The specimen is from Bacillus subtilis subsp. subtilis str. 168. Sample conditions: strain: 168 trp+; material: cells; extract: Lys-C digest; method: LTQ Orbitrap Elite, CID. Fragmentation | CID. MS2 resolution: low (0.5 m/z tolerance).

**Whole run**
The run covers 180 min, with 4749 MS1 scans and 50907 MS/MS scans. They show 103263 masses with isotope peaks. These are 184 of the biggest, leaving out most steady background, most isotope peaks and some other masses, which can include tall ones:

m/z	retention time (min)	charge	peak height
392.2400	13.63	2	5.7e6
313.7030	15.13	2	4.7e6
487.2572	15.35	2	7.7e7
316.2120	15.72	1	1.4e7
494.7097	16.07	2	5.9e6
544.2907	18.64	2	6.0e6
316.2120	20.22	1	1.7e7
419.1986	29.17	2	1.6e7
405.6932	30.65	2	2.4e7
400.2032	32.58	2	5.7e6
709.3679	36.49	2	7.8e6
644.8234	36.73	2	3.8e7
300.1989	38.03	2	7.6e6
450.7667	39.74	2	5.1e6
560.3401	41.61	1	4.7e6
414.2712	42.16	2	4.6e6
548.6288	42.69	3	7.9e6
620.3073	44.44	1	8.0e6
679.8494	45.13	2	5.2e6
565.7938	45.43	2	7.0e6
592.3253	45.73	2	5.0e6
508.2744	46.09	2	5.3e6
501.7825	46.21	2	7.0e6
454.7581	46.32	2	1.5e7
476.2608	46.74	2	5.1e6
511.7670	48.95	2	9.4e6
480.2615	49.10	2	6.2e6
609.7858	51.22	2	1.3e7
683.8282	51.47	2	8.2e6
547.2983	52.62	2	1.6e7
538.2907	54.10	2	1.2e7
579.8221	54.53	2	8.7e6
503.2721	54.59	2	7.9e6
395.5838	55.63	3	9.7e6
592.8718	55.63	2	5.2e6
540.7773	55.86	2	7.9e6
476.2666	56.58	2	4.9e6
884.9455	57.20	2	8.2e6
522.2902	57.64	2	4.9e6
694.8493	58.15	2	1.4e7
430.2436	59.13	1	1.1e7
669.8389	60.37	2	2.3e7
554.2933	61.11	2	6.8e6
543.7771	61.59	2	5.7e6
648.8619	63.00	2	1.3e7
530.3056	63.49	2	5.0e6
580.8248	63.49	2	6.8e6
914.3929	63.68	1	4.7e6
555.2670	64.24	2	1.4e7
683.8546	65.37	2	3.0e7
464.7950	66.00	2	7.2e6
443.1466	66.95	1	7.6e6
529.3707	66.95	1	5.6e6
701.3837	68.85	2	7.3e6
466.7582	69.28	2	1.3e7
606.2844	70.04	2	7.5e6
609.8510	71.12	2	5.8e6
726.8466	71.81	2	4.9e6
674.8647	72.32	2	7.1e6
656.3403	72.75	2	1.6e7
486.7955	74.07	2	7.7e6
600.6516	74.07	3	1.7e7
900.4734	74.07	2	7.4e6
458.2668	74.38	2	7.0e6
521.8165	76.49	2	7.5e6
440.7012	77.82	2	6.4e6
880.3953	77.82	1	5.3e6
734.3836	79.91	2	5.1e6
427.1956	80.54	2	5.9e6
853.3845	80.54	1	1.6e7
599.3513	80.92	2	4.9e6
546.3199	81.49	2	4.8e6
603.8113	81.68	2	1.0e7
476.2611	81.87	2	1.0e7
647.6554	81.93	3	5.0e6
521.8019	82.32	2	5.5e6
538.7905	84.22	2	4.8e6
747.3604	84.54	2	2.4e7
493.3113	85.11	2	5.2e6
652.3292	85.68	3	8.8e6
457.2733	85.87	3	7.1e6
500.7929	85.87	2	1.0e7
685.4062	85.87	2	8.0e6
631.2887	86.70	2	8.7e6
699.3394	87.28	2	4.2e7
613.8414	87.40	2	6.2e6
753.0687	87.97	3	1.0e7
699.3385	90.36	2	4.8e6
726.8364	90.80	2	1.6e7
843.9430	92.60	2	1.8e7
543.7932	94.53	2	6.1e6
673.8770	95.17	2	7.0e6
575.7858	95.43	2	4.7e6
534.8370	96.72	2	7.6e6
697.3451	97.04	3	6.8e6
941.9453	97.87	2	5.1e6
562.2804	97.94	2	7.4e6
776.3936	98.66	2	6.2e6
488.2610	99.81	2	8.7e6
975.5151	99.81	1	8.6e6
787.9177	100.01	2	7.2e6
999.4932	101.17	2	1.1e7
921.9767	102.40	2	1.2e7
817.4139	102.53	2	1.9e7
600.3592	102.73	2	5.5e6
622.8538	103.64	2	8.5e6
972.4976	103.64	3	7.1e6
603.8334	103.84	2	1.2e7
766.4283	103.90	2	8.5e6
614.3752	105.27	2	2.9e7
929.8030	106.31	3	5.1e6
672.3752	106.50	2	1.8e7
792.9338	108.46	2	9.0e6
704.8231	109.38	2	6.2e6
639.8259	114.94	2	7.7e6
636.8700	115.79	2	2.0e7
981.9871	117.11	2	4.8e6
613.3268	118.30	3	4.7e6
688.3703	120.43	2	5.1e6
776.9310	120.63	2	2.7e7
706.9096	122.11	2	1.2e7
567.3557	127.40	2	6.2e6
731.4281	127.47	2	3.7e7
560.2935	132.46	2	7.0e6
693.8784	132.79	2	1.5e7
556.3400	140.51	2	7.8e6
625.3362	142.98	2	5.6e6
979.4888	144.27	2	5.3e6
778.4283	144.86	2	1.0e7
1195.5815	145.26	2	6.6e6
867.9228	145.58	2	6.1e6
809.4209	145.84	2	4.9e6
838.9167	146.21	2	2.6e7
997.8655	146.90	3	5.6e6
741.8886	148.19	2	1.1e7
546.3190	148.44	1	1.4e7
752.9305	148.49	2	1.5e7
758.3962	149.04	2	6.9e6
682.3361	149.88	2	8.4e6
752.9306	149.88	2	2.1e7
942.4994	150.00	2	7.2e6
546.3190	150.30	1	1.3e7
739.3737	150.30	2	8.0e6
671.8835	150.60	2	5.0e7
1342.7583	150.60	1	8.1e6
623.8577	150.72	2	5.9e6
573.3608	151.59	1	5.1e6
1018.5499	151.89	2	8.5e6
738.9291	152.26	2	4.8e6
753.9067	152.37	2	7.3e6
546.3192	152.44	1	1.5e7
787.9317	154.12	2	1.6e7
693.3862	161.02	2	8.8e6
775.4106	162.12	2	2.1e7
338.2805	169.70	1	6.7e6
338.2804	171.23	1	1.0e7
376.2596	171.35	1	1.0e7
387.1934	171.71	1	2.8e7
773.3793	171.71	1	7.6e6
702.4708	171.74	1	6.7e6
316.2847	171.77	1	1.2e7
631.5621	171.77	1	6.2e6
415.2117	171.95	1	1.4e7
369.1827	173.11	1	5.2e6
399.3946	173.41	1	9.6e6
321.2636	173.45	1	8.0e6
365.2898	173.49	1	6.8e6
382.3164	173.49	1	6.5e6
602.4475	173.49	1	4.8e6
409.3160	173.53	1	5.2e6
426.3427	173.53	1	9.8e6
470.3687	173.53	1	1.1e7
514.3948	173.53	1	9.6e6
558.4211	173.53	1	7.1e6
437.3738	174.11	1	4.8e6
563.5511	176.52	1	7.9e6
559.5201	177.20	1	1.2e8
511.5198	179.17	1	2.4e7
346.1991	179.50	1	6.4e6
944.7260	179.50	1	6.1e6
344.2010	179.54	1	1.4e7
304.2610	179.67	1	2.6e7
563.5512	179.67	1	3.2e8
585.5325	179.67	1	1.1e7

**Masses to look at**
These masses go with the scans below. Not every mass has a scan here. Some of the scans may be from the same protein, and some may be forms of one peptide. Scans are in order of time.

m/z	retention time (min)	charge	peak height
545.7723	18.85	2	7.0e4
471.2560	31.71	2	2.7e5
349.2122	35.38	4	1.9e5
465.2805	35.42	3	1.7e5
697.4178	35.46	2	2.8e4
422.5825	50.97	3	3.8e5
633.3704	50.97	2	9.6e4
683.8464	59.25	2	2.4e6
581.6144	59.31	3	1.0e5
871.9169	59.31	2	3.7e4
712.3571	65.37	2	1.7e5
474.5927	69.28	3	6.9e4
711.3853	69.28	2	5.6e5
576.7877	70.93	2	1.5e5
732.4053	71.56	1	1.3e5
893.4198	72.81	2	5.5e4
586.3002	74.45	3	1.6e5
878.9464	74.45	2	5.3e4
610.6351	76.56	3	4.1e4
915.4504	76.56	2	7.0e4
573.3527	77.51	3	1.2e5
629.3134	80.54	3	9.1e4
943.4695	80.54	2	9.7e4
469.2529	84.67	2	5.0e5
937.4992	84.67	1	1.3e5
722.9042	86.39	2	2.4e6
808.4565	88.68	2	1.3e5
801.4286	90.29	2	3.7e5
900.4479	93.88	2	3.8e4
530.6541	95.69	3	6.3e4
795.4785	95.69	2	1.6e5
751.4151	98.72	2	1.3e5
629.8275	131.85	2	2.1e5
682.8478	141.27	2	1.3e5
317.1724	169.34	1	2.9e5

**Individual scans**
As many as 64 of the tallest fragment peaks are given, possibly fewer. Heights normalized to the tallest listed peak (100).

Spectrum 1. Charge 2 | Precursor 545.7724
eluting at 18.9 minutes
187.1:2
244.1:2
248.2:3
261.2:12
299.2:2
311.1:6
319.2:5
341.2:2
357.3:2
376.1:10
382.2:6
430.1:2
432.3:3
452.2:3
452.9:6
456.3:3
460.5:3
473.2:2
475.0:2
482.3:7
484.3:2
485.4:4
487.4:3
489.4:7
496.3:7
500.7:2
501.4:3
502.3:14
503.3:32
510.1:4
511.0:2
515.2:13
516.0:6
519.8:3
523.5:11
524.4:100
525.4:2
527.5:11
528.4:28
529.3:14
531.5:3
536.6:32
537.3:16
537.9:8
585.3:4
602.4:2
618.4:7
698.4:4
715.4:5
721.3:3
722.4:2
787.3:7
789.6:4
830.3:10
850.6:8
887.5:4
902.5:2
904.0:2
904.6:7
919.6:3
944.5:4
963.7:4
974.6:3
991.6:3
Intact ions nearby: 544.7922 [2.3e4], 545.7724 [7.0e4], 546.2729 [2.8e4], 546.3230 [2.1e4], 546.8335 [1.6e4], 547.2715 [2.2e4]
Peptide call: VSDK(carb)EIDNK
ID confidence: probable, 90%
Source protein: Foldase protein PrsA (prsA, P24327)
Fragment annotation: 187.1 = b2, 244.1 = y2-NH3, 261.2 = y2, 376.1 = y3, 456.3 = b4-NH3, 473.2 = b4, 489.4 = y4, 536.6 = parent-H2O 2+, 585.3 = b5-NH3, 602.4 = b5, 618.4 = y5, 698.4 = b6-NH3, 715.4 = b6, 830.3 = b7, 887.5 = y7-NH3, 944.5 = b8, 974.6 = y8-NH3, 991.6 = y8

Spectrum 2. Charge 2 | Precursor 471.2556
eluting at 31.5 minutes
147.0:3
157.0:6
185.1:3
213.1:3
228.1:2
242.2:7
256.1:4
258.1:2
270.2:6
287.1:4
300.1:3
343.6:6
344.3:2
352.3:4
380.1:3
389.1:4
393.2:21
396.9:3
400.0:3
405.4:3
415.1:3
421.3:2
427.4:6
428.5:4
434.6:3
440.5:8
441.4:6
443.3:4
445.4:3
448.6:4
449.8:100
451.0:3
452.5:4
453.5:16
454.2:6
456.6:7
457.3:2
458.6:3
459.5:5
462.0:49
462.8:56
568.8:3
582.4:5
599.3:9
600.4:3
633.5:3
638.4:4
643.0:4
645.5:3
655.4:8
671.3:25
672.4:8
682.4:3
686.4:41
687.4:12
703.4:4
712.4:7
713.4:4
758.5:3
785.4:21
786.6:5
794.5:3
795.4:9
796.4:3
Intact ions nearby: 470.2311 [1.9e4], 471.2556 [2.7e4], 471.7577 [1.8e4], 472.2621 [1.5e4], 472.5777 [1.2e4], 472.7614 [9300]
Peptide call: (carb)-IVSHSVEK
ID confidence: probable, 85%
Source protein: Peptide deformylase 2 (defB, Q45495)
Fragment annotation: 147.0 = y1, 157.0 = b1, 256.1 = b2, 258.1 = y2-H2O, 393.2 = y7 2+, 462.0 = parent-H2O 2+, 599.3 = y5, 600.4 = y5 isotope, 686.4 = y6, 687.4 = y6 isotope, 785.4 = y7, 786.6 = y7 isotope, 795.4 = b7, 796.4 = b7 isotope

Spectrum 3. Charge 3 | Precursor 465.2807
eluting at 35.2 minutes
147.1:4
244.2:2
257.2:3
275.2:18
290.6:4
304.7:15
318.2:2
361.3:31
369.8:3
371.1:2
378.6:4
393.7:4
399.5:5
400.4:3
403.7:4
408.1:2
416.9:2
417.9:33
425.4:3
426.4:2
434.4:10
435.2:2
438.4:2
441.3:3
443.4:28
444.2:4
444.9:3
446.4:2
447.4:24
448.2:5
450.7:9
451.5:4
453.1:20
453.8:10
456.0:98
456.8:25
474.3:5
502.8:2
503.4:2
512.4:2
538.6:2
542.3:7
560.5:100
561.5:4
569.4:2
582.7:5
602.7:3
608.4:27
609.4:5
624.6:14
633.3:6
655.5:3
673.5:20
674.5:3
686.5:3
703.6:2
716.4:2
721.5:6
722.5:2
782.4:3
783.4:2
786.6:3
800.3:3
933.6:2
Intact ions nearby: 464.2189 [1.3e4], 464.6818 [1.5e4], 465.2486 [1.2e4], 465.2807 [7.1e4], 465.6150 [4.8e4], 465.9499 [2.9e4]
Peptide call: (carb)-IRASHILVADKK
ID confidence: probable, 85%
Source protein: Foldase protein PrsA (prsA, P24327)
Fragment annotation: 147.1 = y1, 275.2 = y2, 304.7 = b5 2+, 361.3 = b6 2+, 417.9 = b7 2+, 443.4 = a4 or y4-H2O, 560.5 = y5 or b10 2+, 608.4 = b5, 609.4 = b5 isotope, 624.6 = b11 2+, 673.5 = y6, 674.5 = y6 isotope, 721.5 = b6, 722.5 = b6 isotope, 786.6 = y7, 933.6 = b8

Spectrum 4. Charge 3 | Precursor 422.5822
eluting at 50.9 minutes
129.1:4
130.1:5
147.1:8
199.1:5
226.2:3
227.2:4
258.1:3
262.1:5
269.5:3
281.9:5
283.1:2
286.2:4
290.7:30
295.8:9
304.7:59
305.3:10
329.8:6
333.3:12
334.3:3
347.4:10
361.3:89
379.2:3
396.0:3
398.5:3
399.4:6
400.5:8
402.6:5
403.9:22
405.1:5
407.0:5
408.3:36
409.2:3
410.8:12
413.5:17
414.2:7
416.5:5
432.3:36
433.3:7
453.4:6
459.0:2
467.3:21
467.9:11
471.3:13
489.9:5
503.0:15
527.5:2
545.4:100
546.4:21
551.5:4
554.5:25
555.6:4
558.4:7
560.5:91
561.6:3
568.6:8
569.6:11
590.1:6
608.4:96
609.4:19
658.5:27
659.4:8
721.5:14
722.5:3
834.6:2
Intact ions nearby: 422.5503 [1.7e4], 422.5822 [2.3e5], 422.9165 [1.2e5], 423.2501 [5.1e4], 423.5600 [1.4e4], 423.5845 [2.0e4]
Against scan 3, the neutral mass is about 128.10 Da lighter. Recurring here: that scan's b5, b5 2+, b6, b6 2+ and y1. Moved by the same mass, divided by the ion's charge: scan 3's b11 2+ to 560.5 (b10 2+ here), y6 to 545.4 (y5 here), y7 to 658.5 (y6 here).
Peptide call: (carb)-IRASHILVADK
ID confidence: probable, 90%
Source protein: Foldase protein PrsA (prsA, P24327)
Fragment annotation: 130.1 = y1-NH3, 147.1 = y1, 262.1 = y2, 295.8 = b5-H2O 2+, 304.7 = b5 2+, 333.3 = y3, 361.3 = b6 2+, 398.5 = y7 2+, 432.3 = y4, 433.3 = y4 isotope, 467.3 = b8 2+, 471.3 = b4, 503.0 = b9 2+, 545.4 = y5, 546.4 = y5 isotope, 560.5 = b10 2+, 608.4 = b5, 609.4 = b5 isotope, 658.5 = y6, 659.4 = y6 isotope, 721.5 = b6, 722.5 = b6 isotope, 834.6 = b7

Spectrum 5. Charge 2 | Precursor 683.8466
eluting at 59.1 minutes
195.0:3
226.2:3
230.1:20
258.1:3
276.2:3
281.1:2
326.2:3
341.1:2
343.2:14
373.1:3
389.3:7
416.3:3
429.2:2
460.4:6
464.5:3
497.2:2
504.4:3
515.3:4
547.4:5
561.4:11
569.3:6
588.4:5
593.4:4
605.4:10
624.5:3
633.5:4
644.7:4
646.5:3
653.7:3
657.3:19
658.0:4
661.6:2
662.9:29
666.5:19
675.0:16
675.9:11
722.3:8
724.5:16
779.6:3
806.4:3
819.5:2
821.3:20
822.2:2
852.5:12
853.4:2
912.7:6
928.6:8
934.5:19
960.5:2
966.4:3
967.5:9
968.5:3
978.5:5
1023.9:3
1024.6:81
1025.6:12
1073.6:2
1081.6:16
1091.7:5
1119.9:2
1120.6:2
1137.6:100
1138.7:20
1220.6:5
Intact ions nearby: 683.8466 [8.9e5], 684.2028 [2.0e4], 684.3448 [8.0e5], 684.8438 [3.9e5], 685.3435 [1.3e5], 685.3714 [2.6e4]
Peptide call: TQLGDQYTALEK
ID confidence: confident, 99%
Source protein: Foldase protein PrsA (prsA, P24327)
Fragment annotation: 230.1 = b2, 258.1 = y2-H2O, 276.2 = y2, 326.2 = b3-NH3, 343.2 = b3, 389.3 = y3, 460.4 = y4, 497.2 = b5-H2O, 515.3 = b5, 561.4 = y5, 569.3 = y10 2+, 633.5 = y11 2+, 675.0 = parent-H2O 2+, 724.5 = y6, 806.4 = b7, 852.5 = y7, 853.4 = y7 isotope, 960.5 = b9-H2O, 967.5 = y8, 968.5 = y8 isotope, 978.5 = b9, 1024.6 = y9, 1025.6 = y9 isotope, 1073.6 = b10-H2O, 1091.7 = b10, 1137.6 = y10, 1138.7 = y10 isotope, 1220.6 = b11

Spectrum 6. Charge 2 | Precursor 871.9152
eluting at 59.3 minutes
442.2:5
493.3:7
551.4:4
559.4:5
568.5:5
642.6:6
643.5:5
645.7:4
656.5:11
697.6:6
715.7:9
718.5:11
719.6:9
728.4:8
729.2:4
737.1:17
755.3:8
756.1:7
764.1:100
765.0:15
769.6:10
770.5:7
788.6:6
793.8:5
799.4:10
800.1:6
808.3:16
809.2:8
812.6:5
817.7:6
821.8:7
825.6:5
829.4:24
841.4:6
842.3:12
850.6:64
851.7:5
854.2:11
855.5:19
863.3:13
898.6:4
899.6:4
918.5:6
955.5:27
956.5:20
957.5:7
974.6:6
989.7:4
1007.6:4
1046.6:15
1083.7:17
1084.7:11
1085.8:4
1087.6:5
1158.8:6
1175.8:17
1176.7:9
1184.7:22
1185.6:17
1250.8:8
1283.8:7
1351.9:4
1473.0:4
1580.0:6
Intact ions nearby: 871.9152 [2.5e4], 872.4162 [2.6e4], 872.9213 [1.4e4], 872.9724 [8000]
Peptide call: TDAGDVTKGELYTNMK
ID confidence: confident, 99%
Source protein: Foldase protein PrsA (prsA, P24327)
Fragment annotation: 442.2 = b5-H2O, 493.3 = y4, 559.4 = b6, 656.5 = y5, 728.4 = y13 2+, 764.1 = y14 2+, 769.6 = y6, 788.6 = b8, 821.8 = y15 2+, 863.3 = parent-H2O 2+, 898.6 = y7, 955.5 = y8, 974.6 = b10, 1083.7 = y9, 1084.7 = y9 isotope, 1087.6 = b11, 1184.7 = y10, 1185.6 = y10 isotope, 1250.8 = b12, 1283.8 = y11, 1351.9 = b13

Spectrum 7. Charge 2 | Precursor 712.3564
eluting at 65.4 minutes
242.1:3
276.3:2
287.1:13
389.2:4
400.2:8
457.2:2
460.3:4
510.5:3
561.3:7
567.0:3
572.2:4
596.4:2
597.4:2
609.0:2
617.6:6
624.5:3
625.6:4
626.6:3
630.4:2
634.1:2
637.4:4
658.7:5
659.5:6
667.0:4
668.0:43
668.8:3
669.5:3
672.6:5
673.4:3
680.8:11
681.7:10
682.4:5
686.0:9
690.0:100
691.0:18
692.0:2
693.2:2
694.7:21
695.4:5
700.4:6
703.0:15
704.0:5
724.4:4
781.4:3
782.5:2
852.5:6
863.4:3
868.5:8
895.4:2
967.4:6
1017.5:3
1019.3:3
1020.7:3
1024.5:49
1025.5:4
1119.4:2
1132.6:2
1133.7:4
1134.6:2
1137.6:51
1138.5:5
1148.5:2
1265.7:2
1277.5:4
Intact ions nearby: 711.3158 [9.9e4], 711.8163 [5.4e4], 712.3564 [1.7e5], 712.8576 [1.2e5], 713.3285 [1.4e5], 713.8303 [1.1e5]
Against scan 5, the neutral mass is about 57.02 Da heavier. Recurring here: that scan's y3, y4, y5, y6, y7, y8, y9 and y10. Shifted by that mass: scan 5's b2 to 287.1, b3 to 400.2, b5 to 572.2, b7 to 863.4, b10 to 1148.5.
Peptide call: (cam)-TQLGDQYTALEK
ID confidence: likely, 80%
Source protein: Foldase protein PrsA (prsA, P24327), if the peptide is right
Fragment annotation: 287.1 = b2, 389.2 = y3, 400.2 = b3, 457.2 = b4, 460.3 = y4, 561.3 = y5, 572.2 = b5, 682.4 = b6-H2O, 700.4 = b6, 724.4 = y6, 852.5 = y7, 863.4 = b7, 967.4 = y8, 1017.5 = b9-H2O, 1024.5 = y9, 1025.5 = y9 isotope, 1137.6 = y10, 1138.5 = y10 isotope, 1148.5 = b10, 1277.5 = b11

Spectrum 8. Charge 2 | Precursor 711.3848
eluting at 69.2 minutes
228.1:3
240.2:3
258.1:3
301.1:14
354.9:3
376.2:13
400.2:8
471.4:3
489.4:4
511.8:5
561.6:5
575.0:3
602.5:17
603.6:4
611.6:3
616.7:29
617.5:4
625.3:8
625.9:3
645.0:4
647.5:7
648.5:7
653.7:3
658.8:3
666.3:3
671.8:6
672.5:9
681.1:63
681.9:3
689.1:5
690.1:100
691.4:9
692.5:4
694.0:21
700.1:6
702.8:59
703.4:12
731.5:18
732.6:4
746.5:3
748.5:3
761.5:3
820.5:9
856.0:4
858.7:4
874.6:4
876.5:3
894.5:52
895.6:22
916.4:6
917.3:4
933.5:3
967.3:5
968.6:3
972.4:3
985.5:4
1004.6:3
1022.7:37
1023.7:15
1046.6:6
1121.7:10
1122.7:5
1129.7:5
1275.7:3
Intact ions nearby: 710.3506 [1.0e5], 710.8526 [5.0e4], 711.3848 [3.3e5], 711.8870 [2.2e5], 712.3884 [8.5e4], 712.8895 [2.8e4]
Peptide call: (carb)-EQVKYELLTQK
ID confidence: probable, 85%
Source protein: Foldase protein PrsA (prsA, P24327)
Fragment annotation: 301.1 = b2, 376.2 = y3, 400.2 = b3, 471.4 = y4-H2O, 489.4 = y4, 511.8 = y8 2+, 602.5 = y5, 603.6 = y5 isotope, 691.4 = b5, 692.5 = b5 isotope, 702.8 = parent-H2O 2+, 731.5 = y6, 732.6 = y6 isotope, 820.5 = b6, 876.5 = y7-H2O, 894.5 = y7, 895.6 = y7 isotope, 933.5 = b7, 1004.6 = y8-H2O, 1022.7 = y8, 1023.7 = y8 isotope, 1046.6 = b8, 1121.7 = y9, 1122.7 = y9 isotope, 1129.7 = b9-H2O, 1275.7 = b10

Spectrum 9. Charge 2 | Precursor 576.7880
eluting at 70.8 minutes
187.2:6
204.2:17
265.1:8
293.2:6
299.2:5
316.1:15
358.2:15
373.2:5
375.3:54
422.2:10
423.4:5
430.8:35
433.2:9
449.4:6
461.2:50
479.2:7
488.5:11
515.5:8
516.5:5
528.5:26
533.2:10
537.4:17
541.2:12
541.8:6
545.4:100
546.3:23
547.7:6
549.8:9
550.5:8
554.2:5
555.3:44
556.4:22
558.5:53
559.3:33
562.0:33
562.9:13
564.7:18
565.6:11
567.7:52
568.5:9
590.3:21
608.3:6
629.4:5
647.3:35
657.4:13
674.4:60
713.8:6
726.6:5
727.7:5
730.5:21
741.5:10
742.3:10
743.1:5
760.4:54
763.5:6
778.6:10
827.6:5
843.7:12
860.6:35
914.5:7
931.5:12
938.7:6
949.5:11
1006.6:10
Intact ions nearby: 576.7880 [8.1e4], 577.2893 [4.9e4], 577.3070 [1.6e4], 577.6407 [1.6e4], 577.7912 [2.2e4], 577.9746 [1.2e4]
Peptide call: EYWEGLK(carb)GK
ID confidence: probable, 90%
Source protein: Foldase protein PrsA (prsA, P24327)
Fragment annotation: 187.2 = y2-NH3, 204.2 = y2, 265.1 = a2, 293.2 = b2, 358.2 = y3-NH3, 375.3 = y3, 430.8 = y7 2+, 461.2 = b3-H2O, 479.2 = b3, 488.5 = y4, 545.4 = y5, 546.3 = y5 isotope, 567.7 = parent-H2O 2+, 590.3 = b4-H2O, 608.3 = b4, 647.3 = b5-H2O, 657.4 = y6-NH3, 674.4 = y6, 760.4 = b6-H2O, 860.6 = y7, 931.5 = b7-H2O, 949.5 = b7, 1006.6 = b8

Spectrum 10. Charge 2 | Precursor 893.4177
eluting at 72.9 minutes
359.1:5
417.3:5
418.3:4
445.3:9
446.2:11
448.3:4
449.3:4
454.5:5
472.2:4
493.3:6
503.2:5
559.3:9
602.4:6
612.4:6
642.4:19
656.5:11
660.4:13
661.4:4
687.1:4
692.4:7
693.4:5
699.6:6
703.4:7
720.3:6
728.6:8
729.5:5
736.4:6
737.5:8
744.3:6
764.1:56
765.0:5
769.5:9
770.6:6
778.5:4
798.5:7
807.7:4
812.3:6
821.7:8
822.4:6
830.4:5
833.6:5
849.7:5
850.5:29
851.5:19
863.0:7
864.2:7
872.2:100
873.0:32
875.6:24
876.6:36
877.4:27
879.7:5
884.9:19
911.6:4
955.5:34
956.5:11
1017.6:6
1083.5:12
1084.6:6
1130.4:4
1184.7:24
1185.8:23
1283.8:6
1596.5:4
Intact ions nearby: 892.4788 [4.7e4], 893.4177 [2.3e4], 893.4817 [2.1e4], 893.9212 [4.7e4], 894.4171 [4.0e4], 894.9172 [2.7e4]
Compared with scan 6, this peptide measures about 43.00 Da heavier. The peaks in common include that scan's y6, y8, y9, y10, y11, y13 2+, y14 2+ and y15 2+. Shifted by that mass: scan 6's b6 to 602.4, b10 to 1017.6.
Peptide call: (carb)-TDAGDVTKGELYTNMK
ID confidence: probable, 85%
Source protein: Foldase protein PrsA (prsA, P24327)
Fragment annotation: 493.3 = y4, 503.2 = b5, 602.4 = b6, 642.4 = y11 2+, 656.5 = y5, 703.4 = b7, 728.6 = y13 2+, 764.1 = y14 2+, 769.5 = y6, 821.7 = y15 2+, 955.5 = y8, 956.5 = y8 isotope, 1017.6 = b10, 1083.5 = y9, 1084.6 = y9 isotope, 1184.7 = y10, 1283.8 = y11

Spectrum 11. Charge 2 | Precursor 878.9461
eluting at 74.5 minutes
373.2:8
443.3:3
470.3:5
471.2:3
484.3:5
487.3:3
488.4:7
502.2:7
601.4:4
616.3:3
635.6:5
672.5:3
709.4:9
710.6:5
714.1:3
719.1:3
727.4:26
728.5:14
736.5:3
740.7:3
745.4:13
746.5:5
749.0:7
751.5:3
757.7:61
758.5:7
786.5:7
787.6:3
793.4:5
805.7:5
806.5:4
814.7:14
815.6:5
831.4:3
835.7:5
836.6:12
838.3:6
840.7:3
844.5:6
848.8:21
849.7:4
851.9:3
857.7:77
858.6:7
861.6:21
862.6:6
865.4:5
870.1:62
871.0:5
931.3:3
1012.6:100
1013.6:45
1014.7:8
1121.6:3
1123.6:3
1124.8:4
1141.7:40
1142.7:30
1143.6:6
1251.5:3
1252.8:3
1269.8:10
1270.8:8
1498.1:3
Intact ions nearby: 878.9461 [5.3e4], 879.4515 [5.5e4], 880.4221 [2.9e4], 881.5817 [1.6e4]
Peptide call: ENPFKEPENAIAIER
ID confidence: confident, 99%
Source protein: Peptide deformylase 2 (defB, Q45495)
Fragment annotation: 470.3 = b4-H2O, 601.4 = y5, 616.3 = b5, 672.5 = y6, 727.4 = b6-H2O, 745.4 = b6, 746.5 = b6 isotope, 757.7 = y13 2+, 786.5 = y7, 787.6 = y7 isotope, 814.7 = y14 2+, 870.1 = parent-H2O 2+, 1012.6 = y9, 1013.6 = y9 isotope, 1123.6 = y10-H2O, 1141.7 = y10, 1142.7 = y10 isotope, 1269.8 = y11, 1270.8 = y11 isotope

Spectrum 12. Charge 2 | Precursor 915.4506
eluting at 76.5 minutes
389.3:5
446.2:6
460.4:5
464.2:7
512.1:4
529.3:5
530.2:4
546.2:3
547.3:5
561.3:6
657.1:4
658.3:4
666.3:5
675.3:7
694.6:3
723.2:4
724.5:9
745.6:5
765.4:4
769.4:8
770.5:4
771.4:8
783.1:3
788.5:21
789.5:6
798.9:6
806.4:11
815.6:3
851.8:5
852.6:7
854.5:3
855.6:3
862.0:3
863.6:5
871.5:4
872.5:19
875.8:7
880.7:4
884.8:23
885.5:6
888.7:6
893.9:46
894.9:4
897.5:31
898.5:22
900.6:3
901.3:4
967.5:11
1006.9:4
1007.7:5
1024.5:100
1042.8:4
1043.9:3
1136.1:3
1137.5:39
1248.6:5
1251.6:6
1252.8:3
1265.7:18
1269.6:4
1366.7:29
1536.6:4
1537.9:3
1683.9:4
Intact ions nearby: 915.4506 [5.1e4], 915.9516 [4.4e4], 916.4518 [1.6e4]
Against scan 5, the neutral mass is about 463.21 Da heavier. Recurring here: that scan's y3, y4, y5, y6, y7, y8, y9 and y10. Moved by the same mass: scan 5's b3 to 806.4 (b6 here), b7 to 1269.6 (b10 here).
Peptide call: EYK(carb)TQLGDQYTALEK
ID confidence: probable, 90%
Source protein: Foldase protein PrsA (prsA, P24327)
Fragment annotation: 389.3 = y3, 446.2 = b3-H2O, 460.4 = y4, 464.2 = b3, 547.3 = b4-H2O, 561.3 = y5, 675.3 = b5-H2O, 724.5 = y6, 788.5 = b6-H2O, 806.4 = b6, 852.6 = y7, 863.6 = b7, 967.5 = y8, 1024.5 = y9, 1137.5 = y10, 1248.6 = y11-NH3, 1251.6 = b10-H2O, 1265.7 = y11, 1269.6 = b10, 1366.7 = y12, 1537.9 = y13

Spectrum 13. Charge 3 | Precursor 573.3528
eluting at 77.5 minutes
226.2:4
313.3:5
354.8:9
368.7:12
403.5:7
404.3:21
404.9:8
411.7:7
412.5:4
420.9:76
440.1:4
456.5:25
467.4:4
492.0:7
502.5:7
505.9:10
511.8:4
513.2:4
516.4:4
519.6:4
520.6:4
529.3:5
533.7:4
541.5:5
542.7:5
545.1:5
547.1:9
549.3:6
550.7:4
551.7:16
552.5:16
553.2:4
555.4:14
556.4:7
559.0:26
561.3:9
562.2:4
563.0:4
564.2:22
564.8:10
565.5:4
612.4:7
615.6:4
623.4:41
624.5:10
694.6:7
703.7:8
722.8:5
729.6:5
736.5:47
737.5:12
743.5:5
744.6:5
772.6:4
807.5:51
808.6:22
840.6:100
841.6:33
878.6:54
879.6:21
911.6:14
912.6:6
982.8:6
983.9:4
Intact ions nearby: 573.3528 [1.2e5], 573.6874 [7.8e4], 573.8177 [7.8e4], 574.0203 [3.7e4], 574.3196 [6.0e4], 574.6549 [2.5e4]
Peptide call: (carb)-LRPGVGLAAPQINIKK
ID confidence: probable, 85%
Source protein: Peptide deformylase 2 (defB, Q45495)
Fragment annotation: 313.3 = b2, 368.7 = b7 2+, 404.3 = b8 2+, 420.9 = y7 2+, 456.5 = y8 2+, 467.4 = b4, 492.0 = y9 2+, 502.5 = y4, 549.3 = b5-NH3, 615.6 = y5, 623.4 = b6, 624.5 = b6 isotope, 703.7 = y14 2+, 736.5 = b7, 737.5 = b7 isotope, 743.5 = y6, 807.5 = b8, 808.6 = b8 isotope, 840.6 = y7, 841.6 = y7 isotope, 878.6 = b9, 879.6 = b9 isotope, 911.6 = y8, 912.6 = y8 isotope, 982.8 = y9, 983.9 = y9 isotope

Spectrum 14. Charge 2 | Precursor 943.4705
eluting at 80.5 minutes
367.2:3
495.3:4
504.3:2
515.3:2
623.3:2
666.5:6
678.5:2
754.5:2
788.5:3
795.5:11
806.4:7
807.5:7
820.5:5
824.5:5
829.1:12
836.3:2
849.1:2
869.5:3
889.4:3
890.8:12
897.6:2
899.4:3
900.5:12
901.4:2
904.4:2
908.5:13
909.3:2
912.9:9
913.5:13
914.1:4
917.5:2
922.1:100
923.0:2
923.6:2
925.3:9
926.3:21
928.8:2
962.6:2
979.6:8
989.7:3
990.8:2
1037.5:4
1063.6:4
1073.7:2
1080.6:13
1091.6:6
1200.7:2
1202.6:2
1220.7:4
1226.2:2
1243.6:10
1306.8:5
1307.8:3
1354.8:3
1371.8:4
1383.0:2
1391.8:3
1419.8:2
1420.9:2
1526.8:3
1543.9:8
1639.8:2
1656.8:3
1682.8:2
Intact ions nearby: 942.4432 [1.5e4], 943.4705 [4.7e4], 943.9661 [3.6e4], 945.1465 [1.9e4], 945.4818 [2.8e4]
Against scan 5, this peptide measures about 519.25 Da heavier. Shared peaks include that scan's b5, b7, b10 and b11. Shifted by that mass: that scan's y2 to 795.5 (y6 here), y3 to 908.5 (y7 here), y4 to 979.6 (y8 here), y5 to 1080.6 (y9 here), y6 to 1243.6 (y10 here).
Peptide call: TQLGDQYTALEK(carb)QYGK
ID confidence: probable, 90%
Source protein: Foldase protein PrsA (prsA, P24327)
Fragment annotation: 367.2 = y3, 495.3 = y4, 515.3 = b5, 666.5 = y5, 788.5 = b7-H2O, 795.5 = y6, 806.4 = b7, 829.1 = y14 2+, 889.4 = b8-H2O, 908.5 = y7, 962.6 = y8-NH3, 979.6 = y8, 1073.7 = b10-H2O, 1080.6 = y9, 1091.6 = b10, 1202.6 = b11-H2O, 1220.7 = b11, 1243.6 = y10, 1354.8 = y11-NH3, 1371.8 = y11, 1391.8 = b12, 1526.8 = y13-NH3, 1543.9 = y13, 1656.8 = y14, 1682.8 = b14

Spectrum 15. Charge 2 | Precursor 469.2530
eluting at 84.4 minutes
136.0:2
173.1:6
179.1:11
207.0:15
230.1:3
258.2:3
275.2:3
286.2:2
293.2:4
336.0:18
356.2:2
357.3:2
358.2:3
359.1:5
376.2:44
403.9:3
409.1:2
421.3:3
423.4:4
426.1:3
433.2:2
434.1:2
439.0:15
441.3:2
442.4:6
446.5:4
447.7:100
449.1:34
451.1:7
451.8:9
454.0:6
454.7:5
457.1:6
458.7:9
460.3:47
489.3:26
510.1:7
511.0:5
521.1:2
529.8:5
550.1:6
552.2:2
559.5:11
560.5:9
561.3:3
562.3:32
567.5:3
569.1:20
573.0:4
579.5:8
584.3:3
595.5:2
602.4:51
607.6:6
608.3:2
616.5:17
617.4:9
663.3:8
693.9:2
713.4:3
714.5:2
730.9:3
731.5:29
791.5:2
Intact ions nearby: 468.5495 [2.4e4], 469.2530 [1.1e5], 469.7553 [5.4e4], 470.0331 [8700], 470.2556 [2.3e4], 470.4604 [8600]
Compared with scan 8, this peptide measures about 484.26 Da lighter. Recurring here: scan 8's y3, y4, y5 and y6. Moved by the same mass: that scan's b5 to 207.0 (b1 here), b6 to 336.0 (b2 here), b7 to 449.1 (b3 here), b8 to 562.3 (b4 here).
Peptide call: (carb)-YELLTQK
ID confidence: probable, 90%
Source protein: Foldase protein PrsA (prsA, P24327)
Fragment annotation: 136.0 = immonium Y, 179.1 = a1, 207.0 = b1, 258.2 = y2-NH3, 275.2 = y2, 336.0 = b2, 358.2 = y3-H2O, 359.1 = y3-NH3, 376.2 = y3, 421.3 = a3, 449.1 = b3, 460.3 = parent-H2O 2+, 489.3 = y4, 562.3 = b4, 584.3 = y5-H2O, 602.4 = y5, 663.3 = b5, 713.4 = y6-H2O, 731.5 = y6

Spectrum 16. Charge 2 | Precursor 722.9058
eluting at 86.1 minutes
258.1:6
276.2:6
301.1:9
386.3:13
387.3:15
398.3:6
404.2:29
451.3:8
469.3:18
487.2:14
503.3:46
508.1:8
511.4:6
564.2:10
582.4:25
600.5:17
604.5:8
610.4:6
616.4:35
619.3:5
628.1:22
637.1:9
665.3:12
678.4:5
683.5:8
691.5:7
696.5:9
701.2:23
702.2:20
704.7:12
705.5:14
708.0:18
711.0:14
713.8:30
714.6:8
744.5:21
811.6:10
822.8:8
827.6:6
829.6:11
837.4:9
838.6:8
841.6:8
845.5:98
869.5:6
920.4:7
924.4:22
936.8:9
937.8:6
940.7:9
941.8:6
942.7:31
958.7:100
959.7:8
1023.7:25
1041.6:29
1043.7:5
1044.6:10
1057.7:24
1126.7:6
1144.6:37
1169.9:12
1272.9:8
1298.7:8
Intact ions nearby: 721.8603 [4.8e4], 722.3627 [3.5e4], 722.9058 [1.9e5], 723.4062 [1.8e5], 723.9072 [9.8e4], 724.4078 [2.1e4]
Peptide call: TAGASVLTQLVQEK
ID confidence: confident, 99%
Source protein: Foldase protein PrsA (prsA, P24327)
Fragment annotation: 276.2 = y2, 301.1 = b4, 386.3 = y3-H2O, 387.3 = y3-NH3, 404.2 = y3, 469.3 = b6-H2O, 487.2 = b6, 503.3 = y4, 582.4 = b7-H2O, 600.5 = b7, 616.4 = y5, 628.1 = y12-H2O 2+, 637.1 = y12 2+, 683.5 = b8-H2O, 713.8 = parent-H2O 2+, 744.5 = y6, 811.6 = b9-H2O, 827.6 = y7-H2O, 829.6 = b9, 845.5 = y7, 942.7 = b10, 958.7 = y8, 959.7 = y8 isotope, 1023.7 = b11-H2O, 1041.6 = b11, 1057.7 = y9, 1126.7 = y10-H2O, 1144.6 = y10, 1272.9 = y12, 1298.7 = b13

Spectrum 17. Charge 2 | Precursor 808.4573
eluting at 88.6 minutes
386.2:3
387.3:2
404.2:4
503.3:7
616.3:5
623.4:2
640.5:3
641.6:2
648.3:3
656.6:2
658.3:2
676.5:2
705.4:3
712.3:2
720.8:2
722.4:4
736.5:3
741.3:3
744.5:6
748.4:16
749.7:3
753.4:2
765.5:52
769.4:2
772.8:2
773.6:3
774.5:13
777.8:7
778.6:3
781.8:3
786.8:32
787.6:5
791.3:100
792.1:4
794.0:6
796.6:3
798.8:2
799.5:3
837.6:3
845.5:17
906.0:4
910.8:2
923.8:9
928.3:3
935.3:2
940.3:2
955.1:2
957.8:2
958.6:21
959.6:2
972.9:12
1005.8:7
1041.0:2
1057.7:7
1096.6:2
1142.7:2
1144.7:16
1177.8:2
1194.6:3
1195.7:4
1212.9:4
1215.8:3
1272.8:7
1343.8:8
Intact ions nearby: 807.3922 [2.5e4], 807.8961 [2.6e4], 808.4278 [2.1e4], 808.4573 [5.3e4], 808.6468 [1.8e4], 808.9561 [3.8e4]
Peptide call: (carb)-KTAGASVLTQLVQEK
ID confidence: possible, 45%
Other contenders: K(carb)TAGASVLTQLVQEK - possible, 40%
Source protein: Foldase protein PrsA (prsA, P24327)
Fragment annotation, assuming the first: 404.2 = y3, 503.3 = y4, 640.5 = b7-H2O, 744.5 = y6, 753.4 = b8-H2O, 799.5 = parent-H2O 2+, 845.5 = y7, 958.6 = y8, 959.6 = y8 isotope, 1057.7 = y9, 1096.6 = b11-NH3, 1144.7 = y10, 1194.6 = b12-H2O, 1195.7 = b12-NH3, 1212.9 = b12, 1215.8 = y11, 1272.8 = y12, 1343.8 = y13

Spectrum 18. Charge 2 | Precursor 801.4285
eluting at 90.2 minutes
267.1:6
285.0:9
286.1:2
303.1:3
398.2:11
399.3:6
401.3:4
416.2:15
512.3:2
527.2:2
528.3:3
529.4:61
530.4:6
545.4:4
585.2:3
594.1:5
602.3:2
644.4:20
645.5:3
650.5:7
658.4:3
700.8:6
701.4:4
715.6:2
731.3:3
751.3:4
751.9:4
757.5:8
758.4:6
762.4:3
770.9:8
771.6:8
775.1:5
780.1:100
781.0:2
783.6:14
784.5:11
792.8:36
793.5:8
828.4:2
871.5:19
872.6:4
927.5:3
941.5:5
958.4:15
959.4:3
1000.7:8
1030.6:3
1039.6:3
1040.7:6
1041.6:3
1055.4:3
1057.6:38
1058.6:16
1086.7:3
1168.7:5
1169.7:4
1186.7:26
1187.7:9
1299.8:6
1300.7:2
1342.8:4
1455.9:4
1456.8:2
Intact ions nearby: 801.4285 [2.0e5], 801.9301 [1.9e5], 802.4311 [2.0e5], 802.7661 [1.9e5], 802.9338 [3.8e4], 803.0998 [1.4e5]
Peptide call: (carb)-GTTLEGENIDIRLK
ID confidence: likely, 75%
Source protein: Peptide deformylase 2 (defB, Q45495), if the peptide is right
Fragment annotation: 285.0 = b3-H2O, 303.1 = b3, 398.2 = b4-H2O, 416.2 = b4 or y3, 512.3 = y4-NH3, 527.2 = b5-H2O, 529.4 = y4, 530.4 = y4 isotope, 602.3 = b6, 644.4 = y5, 645.5 = y5 isotope, 650.5 = y11 2+, 731.3 = b7, 757.5 = y6, 792.8 = parent-H2O 2+, 828.4 = b8-NH3, 871.5 = y7, 872.6 = y7 isotope, 941.5 = b9-NH3, 958.4 = b9, 959.4 = b9 isotope, 1000.7 = y8, 1039.6 = y9-H2O, 1055.4 = b10-H2O, 1057.6 = y9, 1058.6 = y9 isotope, 1186.7 = y10, 1187.7 = y10 isotope, 1299.8 = y11, 1300.7 = y11 isotope, 1342.8 = b12, 1455.9 = b13, 1456.8 = b13 isotope

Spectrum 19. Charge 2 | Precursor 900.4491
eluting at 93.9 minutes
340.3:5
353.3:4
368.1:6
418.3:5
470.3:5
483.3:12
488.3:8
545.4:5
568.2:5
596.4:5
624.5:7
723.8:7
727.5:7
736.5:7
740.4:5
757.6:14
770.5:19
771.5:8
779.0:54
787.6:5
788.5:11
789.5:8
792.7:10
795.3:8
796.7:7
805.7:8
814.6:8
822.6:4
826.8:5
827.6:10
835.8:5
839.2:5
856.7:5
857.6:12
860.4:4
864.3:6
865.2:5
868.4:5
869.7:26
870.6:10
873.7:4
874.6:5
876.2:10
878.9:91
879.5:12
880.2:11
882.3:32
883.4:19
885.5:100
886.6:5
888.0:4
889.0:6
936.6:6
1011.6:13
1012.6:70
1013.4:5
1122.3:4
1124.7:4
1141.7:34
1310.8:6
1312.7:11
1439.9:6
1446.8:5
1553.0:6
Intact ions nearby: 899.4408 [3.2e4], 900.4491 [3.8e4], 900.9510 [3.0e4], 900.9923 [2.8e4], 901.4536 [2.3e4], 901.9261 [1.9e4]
Peptide call: unknown

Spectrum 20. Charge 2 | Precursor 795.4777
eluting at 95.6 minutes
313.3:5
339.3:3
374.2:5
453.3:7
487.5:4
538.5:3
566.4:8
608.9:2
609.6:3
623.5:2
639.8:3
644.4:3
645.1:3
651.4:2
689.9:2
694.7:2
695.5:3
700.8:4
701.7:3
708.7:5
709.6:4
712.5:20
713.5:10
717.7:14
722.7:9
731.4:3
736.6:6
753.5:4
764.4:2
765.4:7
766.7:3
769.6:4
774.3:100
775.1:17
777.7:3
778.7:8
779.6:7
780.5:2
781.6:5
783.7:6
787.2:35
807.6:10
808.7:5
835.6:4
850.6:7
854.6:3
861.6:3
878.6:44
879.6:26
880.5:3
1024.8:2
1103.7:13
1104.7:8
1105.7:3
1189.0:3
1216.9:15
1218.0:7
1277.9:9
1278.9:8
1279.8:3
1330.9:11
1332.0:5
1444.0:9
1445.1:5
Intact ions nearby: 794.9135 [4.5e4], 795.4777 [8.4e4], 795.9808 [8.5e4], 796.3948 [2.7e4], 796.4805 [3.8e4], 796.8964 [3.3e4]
Compared with scan 13, the neutral mass is about 128.10 Da lighter. The peaks in common include scan 13's b2, b6, b7, b8 and b9. Moved by the same mass: scan 13's y4 to 374.2 (y3 here), y5 to 487.5 (y4 here), y7 to 712.5 (y6 here), y9 to 854.6 (y8 here).
Peptide call: (carb)-LRPGVGLAAPQINIK
ID confidence: probable, 85%
Source protein: Peptide deformylase 2 (defB, Q45495)
Fragment annotation: 313.3 = b2, 374.2 = y3, 487.5 = y4, 538.5 = a5, 566.4 = b5, 623.5 = b6, 695.5 = y6-NH3, 712.5 = y6, 713.5 = y6 isotope, 717.7 = y14 2+, 722.7 = b14 2+, 736.6 = b7, 766.7 = y7-NH3, 807.6 = b8, 808.7 = b8 isotope, 850.6 = a9, 854.6 = y8, 861.6 = b9-NH3, 878.6 = b9, 879.6 = b9 isotope, 1024.8 = y10, 1103.7 = b11, 1104.7 = b11 isotope, 1216.9 = b12, 1218.0 = b12 isotope, 1277.9 = y13, 1278.9 = y13 isotope, 1330.9 = b13, 1332.0 = b13 isotope, 1444.0 = b14, 1445.1 = b14 isotope

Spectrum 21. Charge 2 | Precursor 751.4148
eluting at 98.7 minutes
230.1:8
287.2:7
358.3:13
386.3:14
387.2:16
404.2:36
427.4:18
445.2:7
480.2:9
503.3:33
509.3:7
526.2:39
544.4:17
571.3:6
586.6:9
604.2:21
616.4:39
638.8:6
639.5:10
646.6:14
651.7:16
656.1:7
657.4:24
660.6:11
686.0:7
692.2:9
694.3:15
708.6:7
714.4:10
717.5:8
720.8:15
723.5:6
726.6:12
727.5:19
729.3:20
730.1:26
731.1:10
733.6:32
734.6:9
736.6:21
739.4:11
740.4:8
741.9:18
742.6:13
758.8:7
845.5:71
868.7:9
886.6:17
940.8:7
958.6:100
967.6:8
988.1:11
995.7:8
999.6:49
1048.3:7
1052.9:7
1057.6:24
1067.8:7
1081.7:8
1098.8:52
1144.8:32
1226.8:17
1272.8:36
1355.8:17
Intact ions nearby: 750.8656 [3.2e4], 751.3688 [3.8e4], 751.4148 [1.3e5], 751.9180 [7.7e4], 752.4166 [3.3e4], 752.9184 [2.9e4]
Against scan 16, this peptide measures about 57.02 Da heavier. The peaks in common include that scan's y3, y4, y5, y7, y8, y9, y10 and y12. Moved by the same mass: scan 16's b4 to 358.3, b6 to 544.4, b7 to 657.4, b9 to 886.6, b10 to 999.6.
Peptide call: (cam)-TAGASVLTQLVQEK
ID confidence: likely, 75%
Source protein: Foldase protein PrsA (prsA, P24327), if the peptide is right
Fragment annotation: 230.1 = b2, 287.2 = b3, 358.3 = b4, 386.3 = y3-H2O, 387.2 = y3-NH3, 404.2 = y3, 427.4 = b5-H2O, 445.2 = b5, 503.3 = y4, 526.2 = b6-H2O, 544.4 = b6, 616.4 = y5, 657.4 = b7, 727.5 = y6-NH3, 742.6 = parent-H2O 2+, 845.5 = y7, 886.6 = b9, 958.6 = y8, 999.6 = b10, 1057.6 = y9, 1081.7 = b11-NH3, 1098.8 = b11, 1144.8 = y10, 1226.8 = b12, 1272.8 = y12, 1355.8 = b13

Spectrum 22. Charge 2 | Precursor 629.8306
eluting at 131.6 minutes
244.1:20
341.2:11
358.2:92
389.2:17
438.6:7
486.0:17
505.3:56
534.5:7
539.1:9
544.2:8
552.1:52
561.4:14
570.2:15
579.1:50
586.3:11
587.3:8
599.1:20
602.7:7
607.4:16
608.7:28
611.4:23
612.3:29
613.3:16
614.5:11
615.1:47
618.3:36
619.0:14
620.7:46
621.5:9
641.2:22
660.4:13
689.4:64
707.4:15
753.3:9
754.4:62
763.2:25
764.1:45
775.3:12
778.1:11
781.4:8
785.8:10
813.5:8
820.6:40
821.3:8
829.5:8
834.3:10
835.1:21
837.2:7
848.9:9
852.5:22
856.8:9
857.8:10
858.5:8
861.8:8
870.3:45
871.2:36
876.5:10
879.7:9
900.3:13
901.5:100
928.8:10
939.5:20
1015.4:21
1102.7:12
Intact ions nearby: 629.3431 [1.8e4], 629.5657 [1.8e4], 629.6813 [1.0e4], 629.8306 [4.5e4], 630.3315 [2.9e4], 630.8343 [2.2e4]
Peptide call: (carb)-LYSYALFNPK
ID confidence: probable, 90%
Source protein: Peptide deformylase 2 (defB, Q45495)
Fragment annotation: 244.1 = y2, 358.2 = y3, 389.2 = b3-H2O, 505.3 = y4, 552.1 = b4-H2O or y9 2+, 570.2 = b4, 618.3 = y5, 620.7 = parent-H2O 2+, 641.2 = b5, 689.4 = y6, 754.4 = b6, 852.5 = y7, 901.5 = b7, 939.5 = y8, 1015.4 = b8, 1102.7 = y9

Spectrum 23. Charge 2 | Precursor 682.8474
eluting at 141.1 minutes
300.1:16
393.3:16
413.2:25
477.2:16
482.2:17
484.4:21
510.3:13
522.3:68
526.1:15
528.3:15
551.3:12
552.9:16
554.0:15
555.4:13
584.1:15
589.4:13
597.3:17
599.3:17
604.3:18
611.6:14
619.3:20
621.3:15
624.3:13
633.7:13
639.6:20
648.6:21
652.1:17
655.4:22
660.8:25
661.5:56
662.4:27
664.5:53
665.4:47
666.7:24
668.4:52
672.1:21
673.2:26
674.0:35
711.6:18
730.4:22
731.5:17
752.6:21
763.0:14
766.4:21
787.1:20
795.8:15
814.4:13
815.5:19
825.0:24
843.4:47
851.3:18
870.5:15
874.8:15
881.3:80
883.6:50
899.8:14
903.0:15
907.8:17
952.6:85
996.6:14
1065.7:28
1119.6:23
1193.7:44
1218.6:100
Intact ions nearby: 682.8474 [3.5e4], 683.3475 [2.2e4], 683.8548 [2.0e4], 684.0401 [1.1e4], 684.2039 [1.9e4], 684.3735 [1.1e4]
Peptide call: (carb)-QQLADMIEFVK
ID confidence: probable, 90%
Source protein: Peptide deformylase 2 (defB, Q45495)
Fragment annotation: 300.1 = b2, 393.3 = y3, 413.2 = b3, 484.4 = b4, 522.3 = y4, 599.3 = b5, 674.0 = parent-H2O 2+, 730.4 = b6, 766.4 = y6, 843.4 = b7, 881.3 = y7, 952.6 = y8, 1065.7 = y9, 1119.6 = b9, 1193.7 = y10, 1218.6 = b10

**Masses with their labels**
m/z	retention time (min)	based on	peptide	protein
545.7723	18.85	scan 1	VSDK(carb)EIDNK	prsA
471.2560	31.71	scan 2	(carb)-IVSHSVEK	defB
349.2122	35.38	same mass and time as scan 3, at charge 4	(carb)-IRASHILVADKK	prsA
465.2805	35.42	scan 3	(carb)-IRASHILVADKK	prsA
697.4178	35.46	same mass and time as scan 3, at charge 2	(carb)-IRASHILVADKK	prsA
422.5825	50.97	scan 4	(carb)-IRASHILVADK	prsA
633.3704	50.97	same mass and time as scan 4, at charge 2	(carb)-IRASHILVADK	prsA
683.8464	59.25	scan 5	TQLGDQYTALEK	prsA
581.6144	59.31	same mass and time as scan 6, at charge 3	TDAGDVTKGELYTNMK	prsA
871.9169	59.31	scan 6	TDAGDVTKGELYTNMK	prsA
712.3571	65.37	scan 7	(cam)-TQLGDQYTALEK (uncertain)	prsA, if the peptide is right
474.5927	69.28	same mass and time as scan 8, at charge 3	(carb)-EQVKYELLTQK	prsA
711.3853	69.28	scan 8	(carb)-EQVKYELLTQK	prsA
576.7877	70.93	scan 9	EYWEGLK(carb)GK	prsA
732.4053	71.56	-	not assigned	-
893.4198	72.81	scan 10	(carb)-TDAGDVTKGELYTNMK	prsA
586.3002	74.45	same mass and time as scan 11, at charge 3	ENPFKEPENAIAIER	defB
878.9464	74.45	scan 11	ENPFKEPENAIAIER	defB
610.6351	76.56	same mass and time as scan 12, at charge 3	EYK(carb)TQLGDQYTALEK	prsA
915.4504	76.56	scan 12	EYK(carb)TQLGDQYTALEK	prsA
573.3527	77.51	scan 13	(carb)-LRPGVGLAAPQINIKK	defB
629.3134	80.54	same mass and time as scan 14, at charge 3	TQLGDQYTALEK(carb)QYGK	prsA
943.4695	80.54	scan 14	TQLGDQYTALEK(carb)QYGK	prsA
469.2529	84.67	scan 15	(carb)-YELLTQK	prsA
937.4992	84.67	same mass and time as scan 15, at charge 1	(carb)-YELLTQK	prsA
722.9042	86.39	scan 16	TAGASVLTQLVQEK	prsA
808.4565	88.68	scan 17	(carb)-KTAGASVLTQLVQEK (site uncertain)	prsA
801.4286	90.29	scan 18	(carb)-GTTLEGENIDIRLK (uncertain)	defB, if the peptide is right
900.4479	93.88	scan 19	not assigned	-
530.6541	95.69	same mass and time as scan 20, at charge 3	(carb)-LRPGVGLAAPQINIK	defB
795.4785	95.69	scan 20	(carb)-LRPGVGLAAPQINIK	defB
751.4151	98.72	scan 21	(cam)-TAGASVLTQLVQEK (uncertain)	prsA, if the peptide is right
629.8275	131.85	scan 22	(carb)-LYSYALFNPK	defB
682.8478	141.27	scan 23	(carb)-QQLADMIEFVK	defB
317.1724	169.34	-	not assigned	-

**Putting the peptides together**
- Scans 1, 3, 4, 5, 6, 8, 9, 10, 12, 14, 15, 16 and 17: 12 peptides of Foldase protein PrsA (prsA, P24327). These scans cover residues 31-61, 69-77, 80-98, 103-113 and 128-148 of its 292 residues. Scans 7 and 21 may belong here too.
- Scans 2, 11, 13, 20, 22 and 23: 6 peptides of Peptide deformylase 2 (defB, Q45495). These scans cover residues 32-42, 55-70, 84-101 and 170-184 of its 184 residues. Scan 18 may belong here too.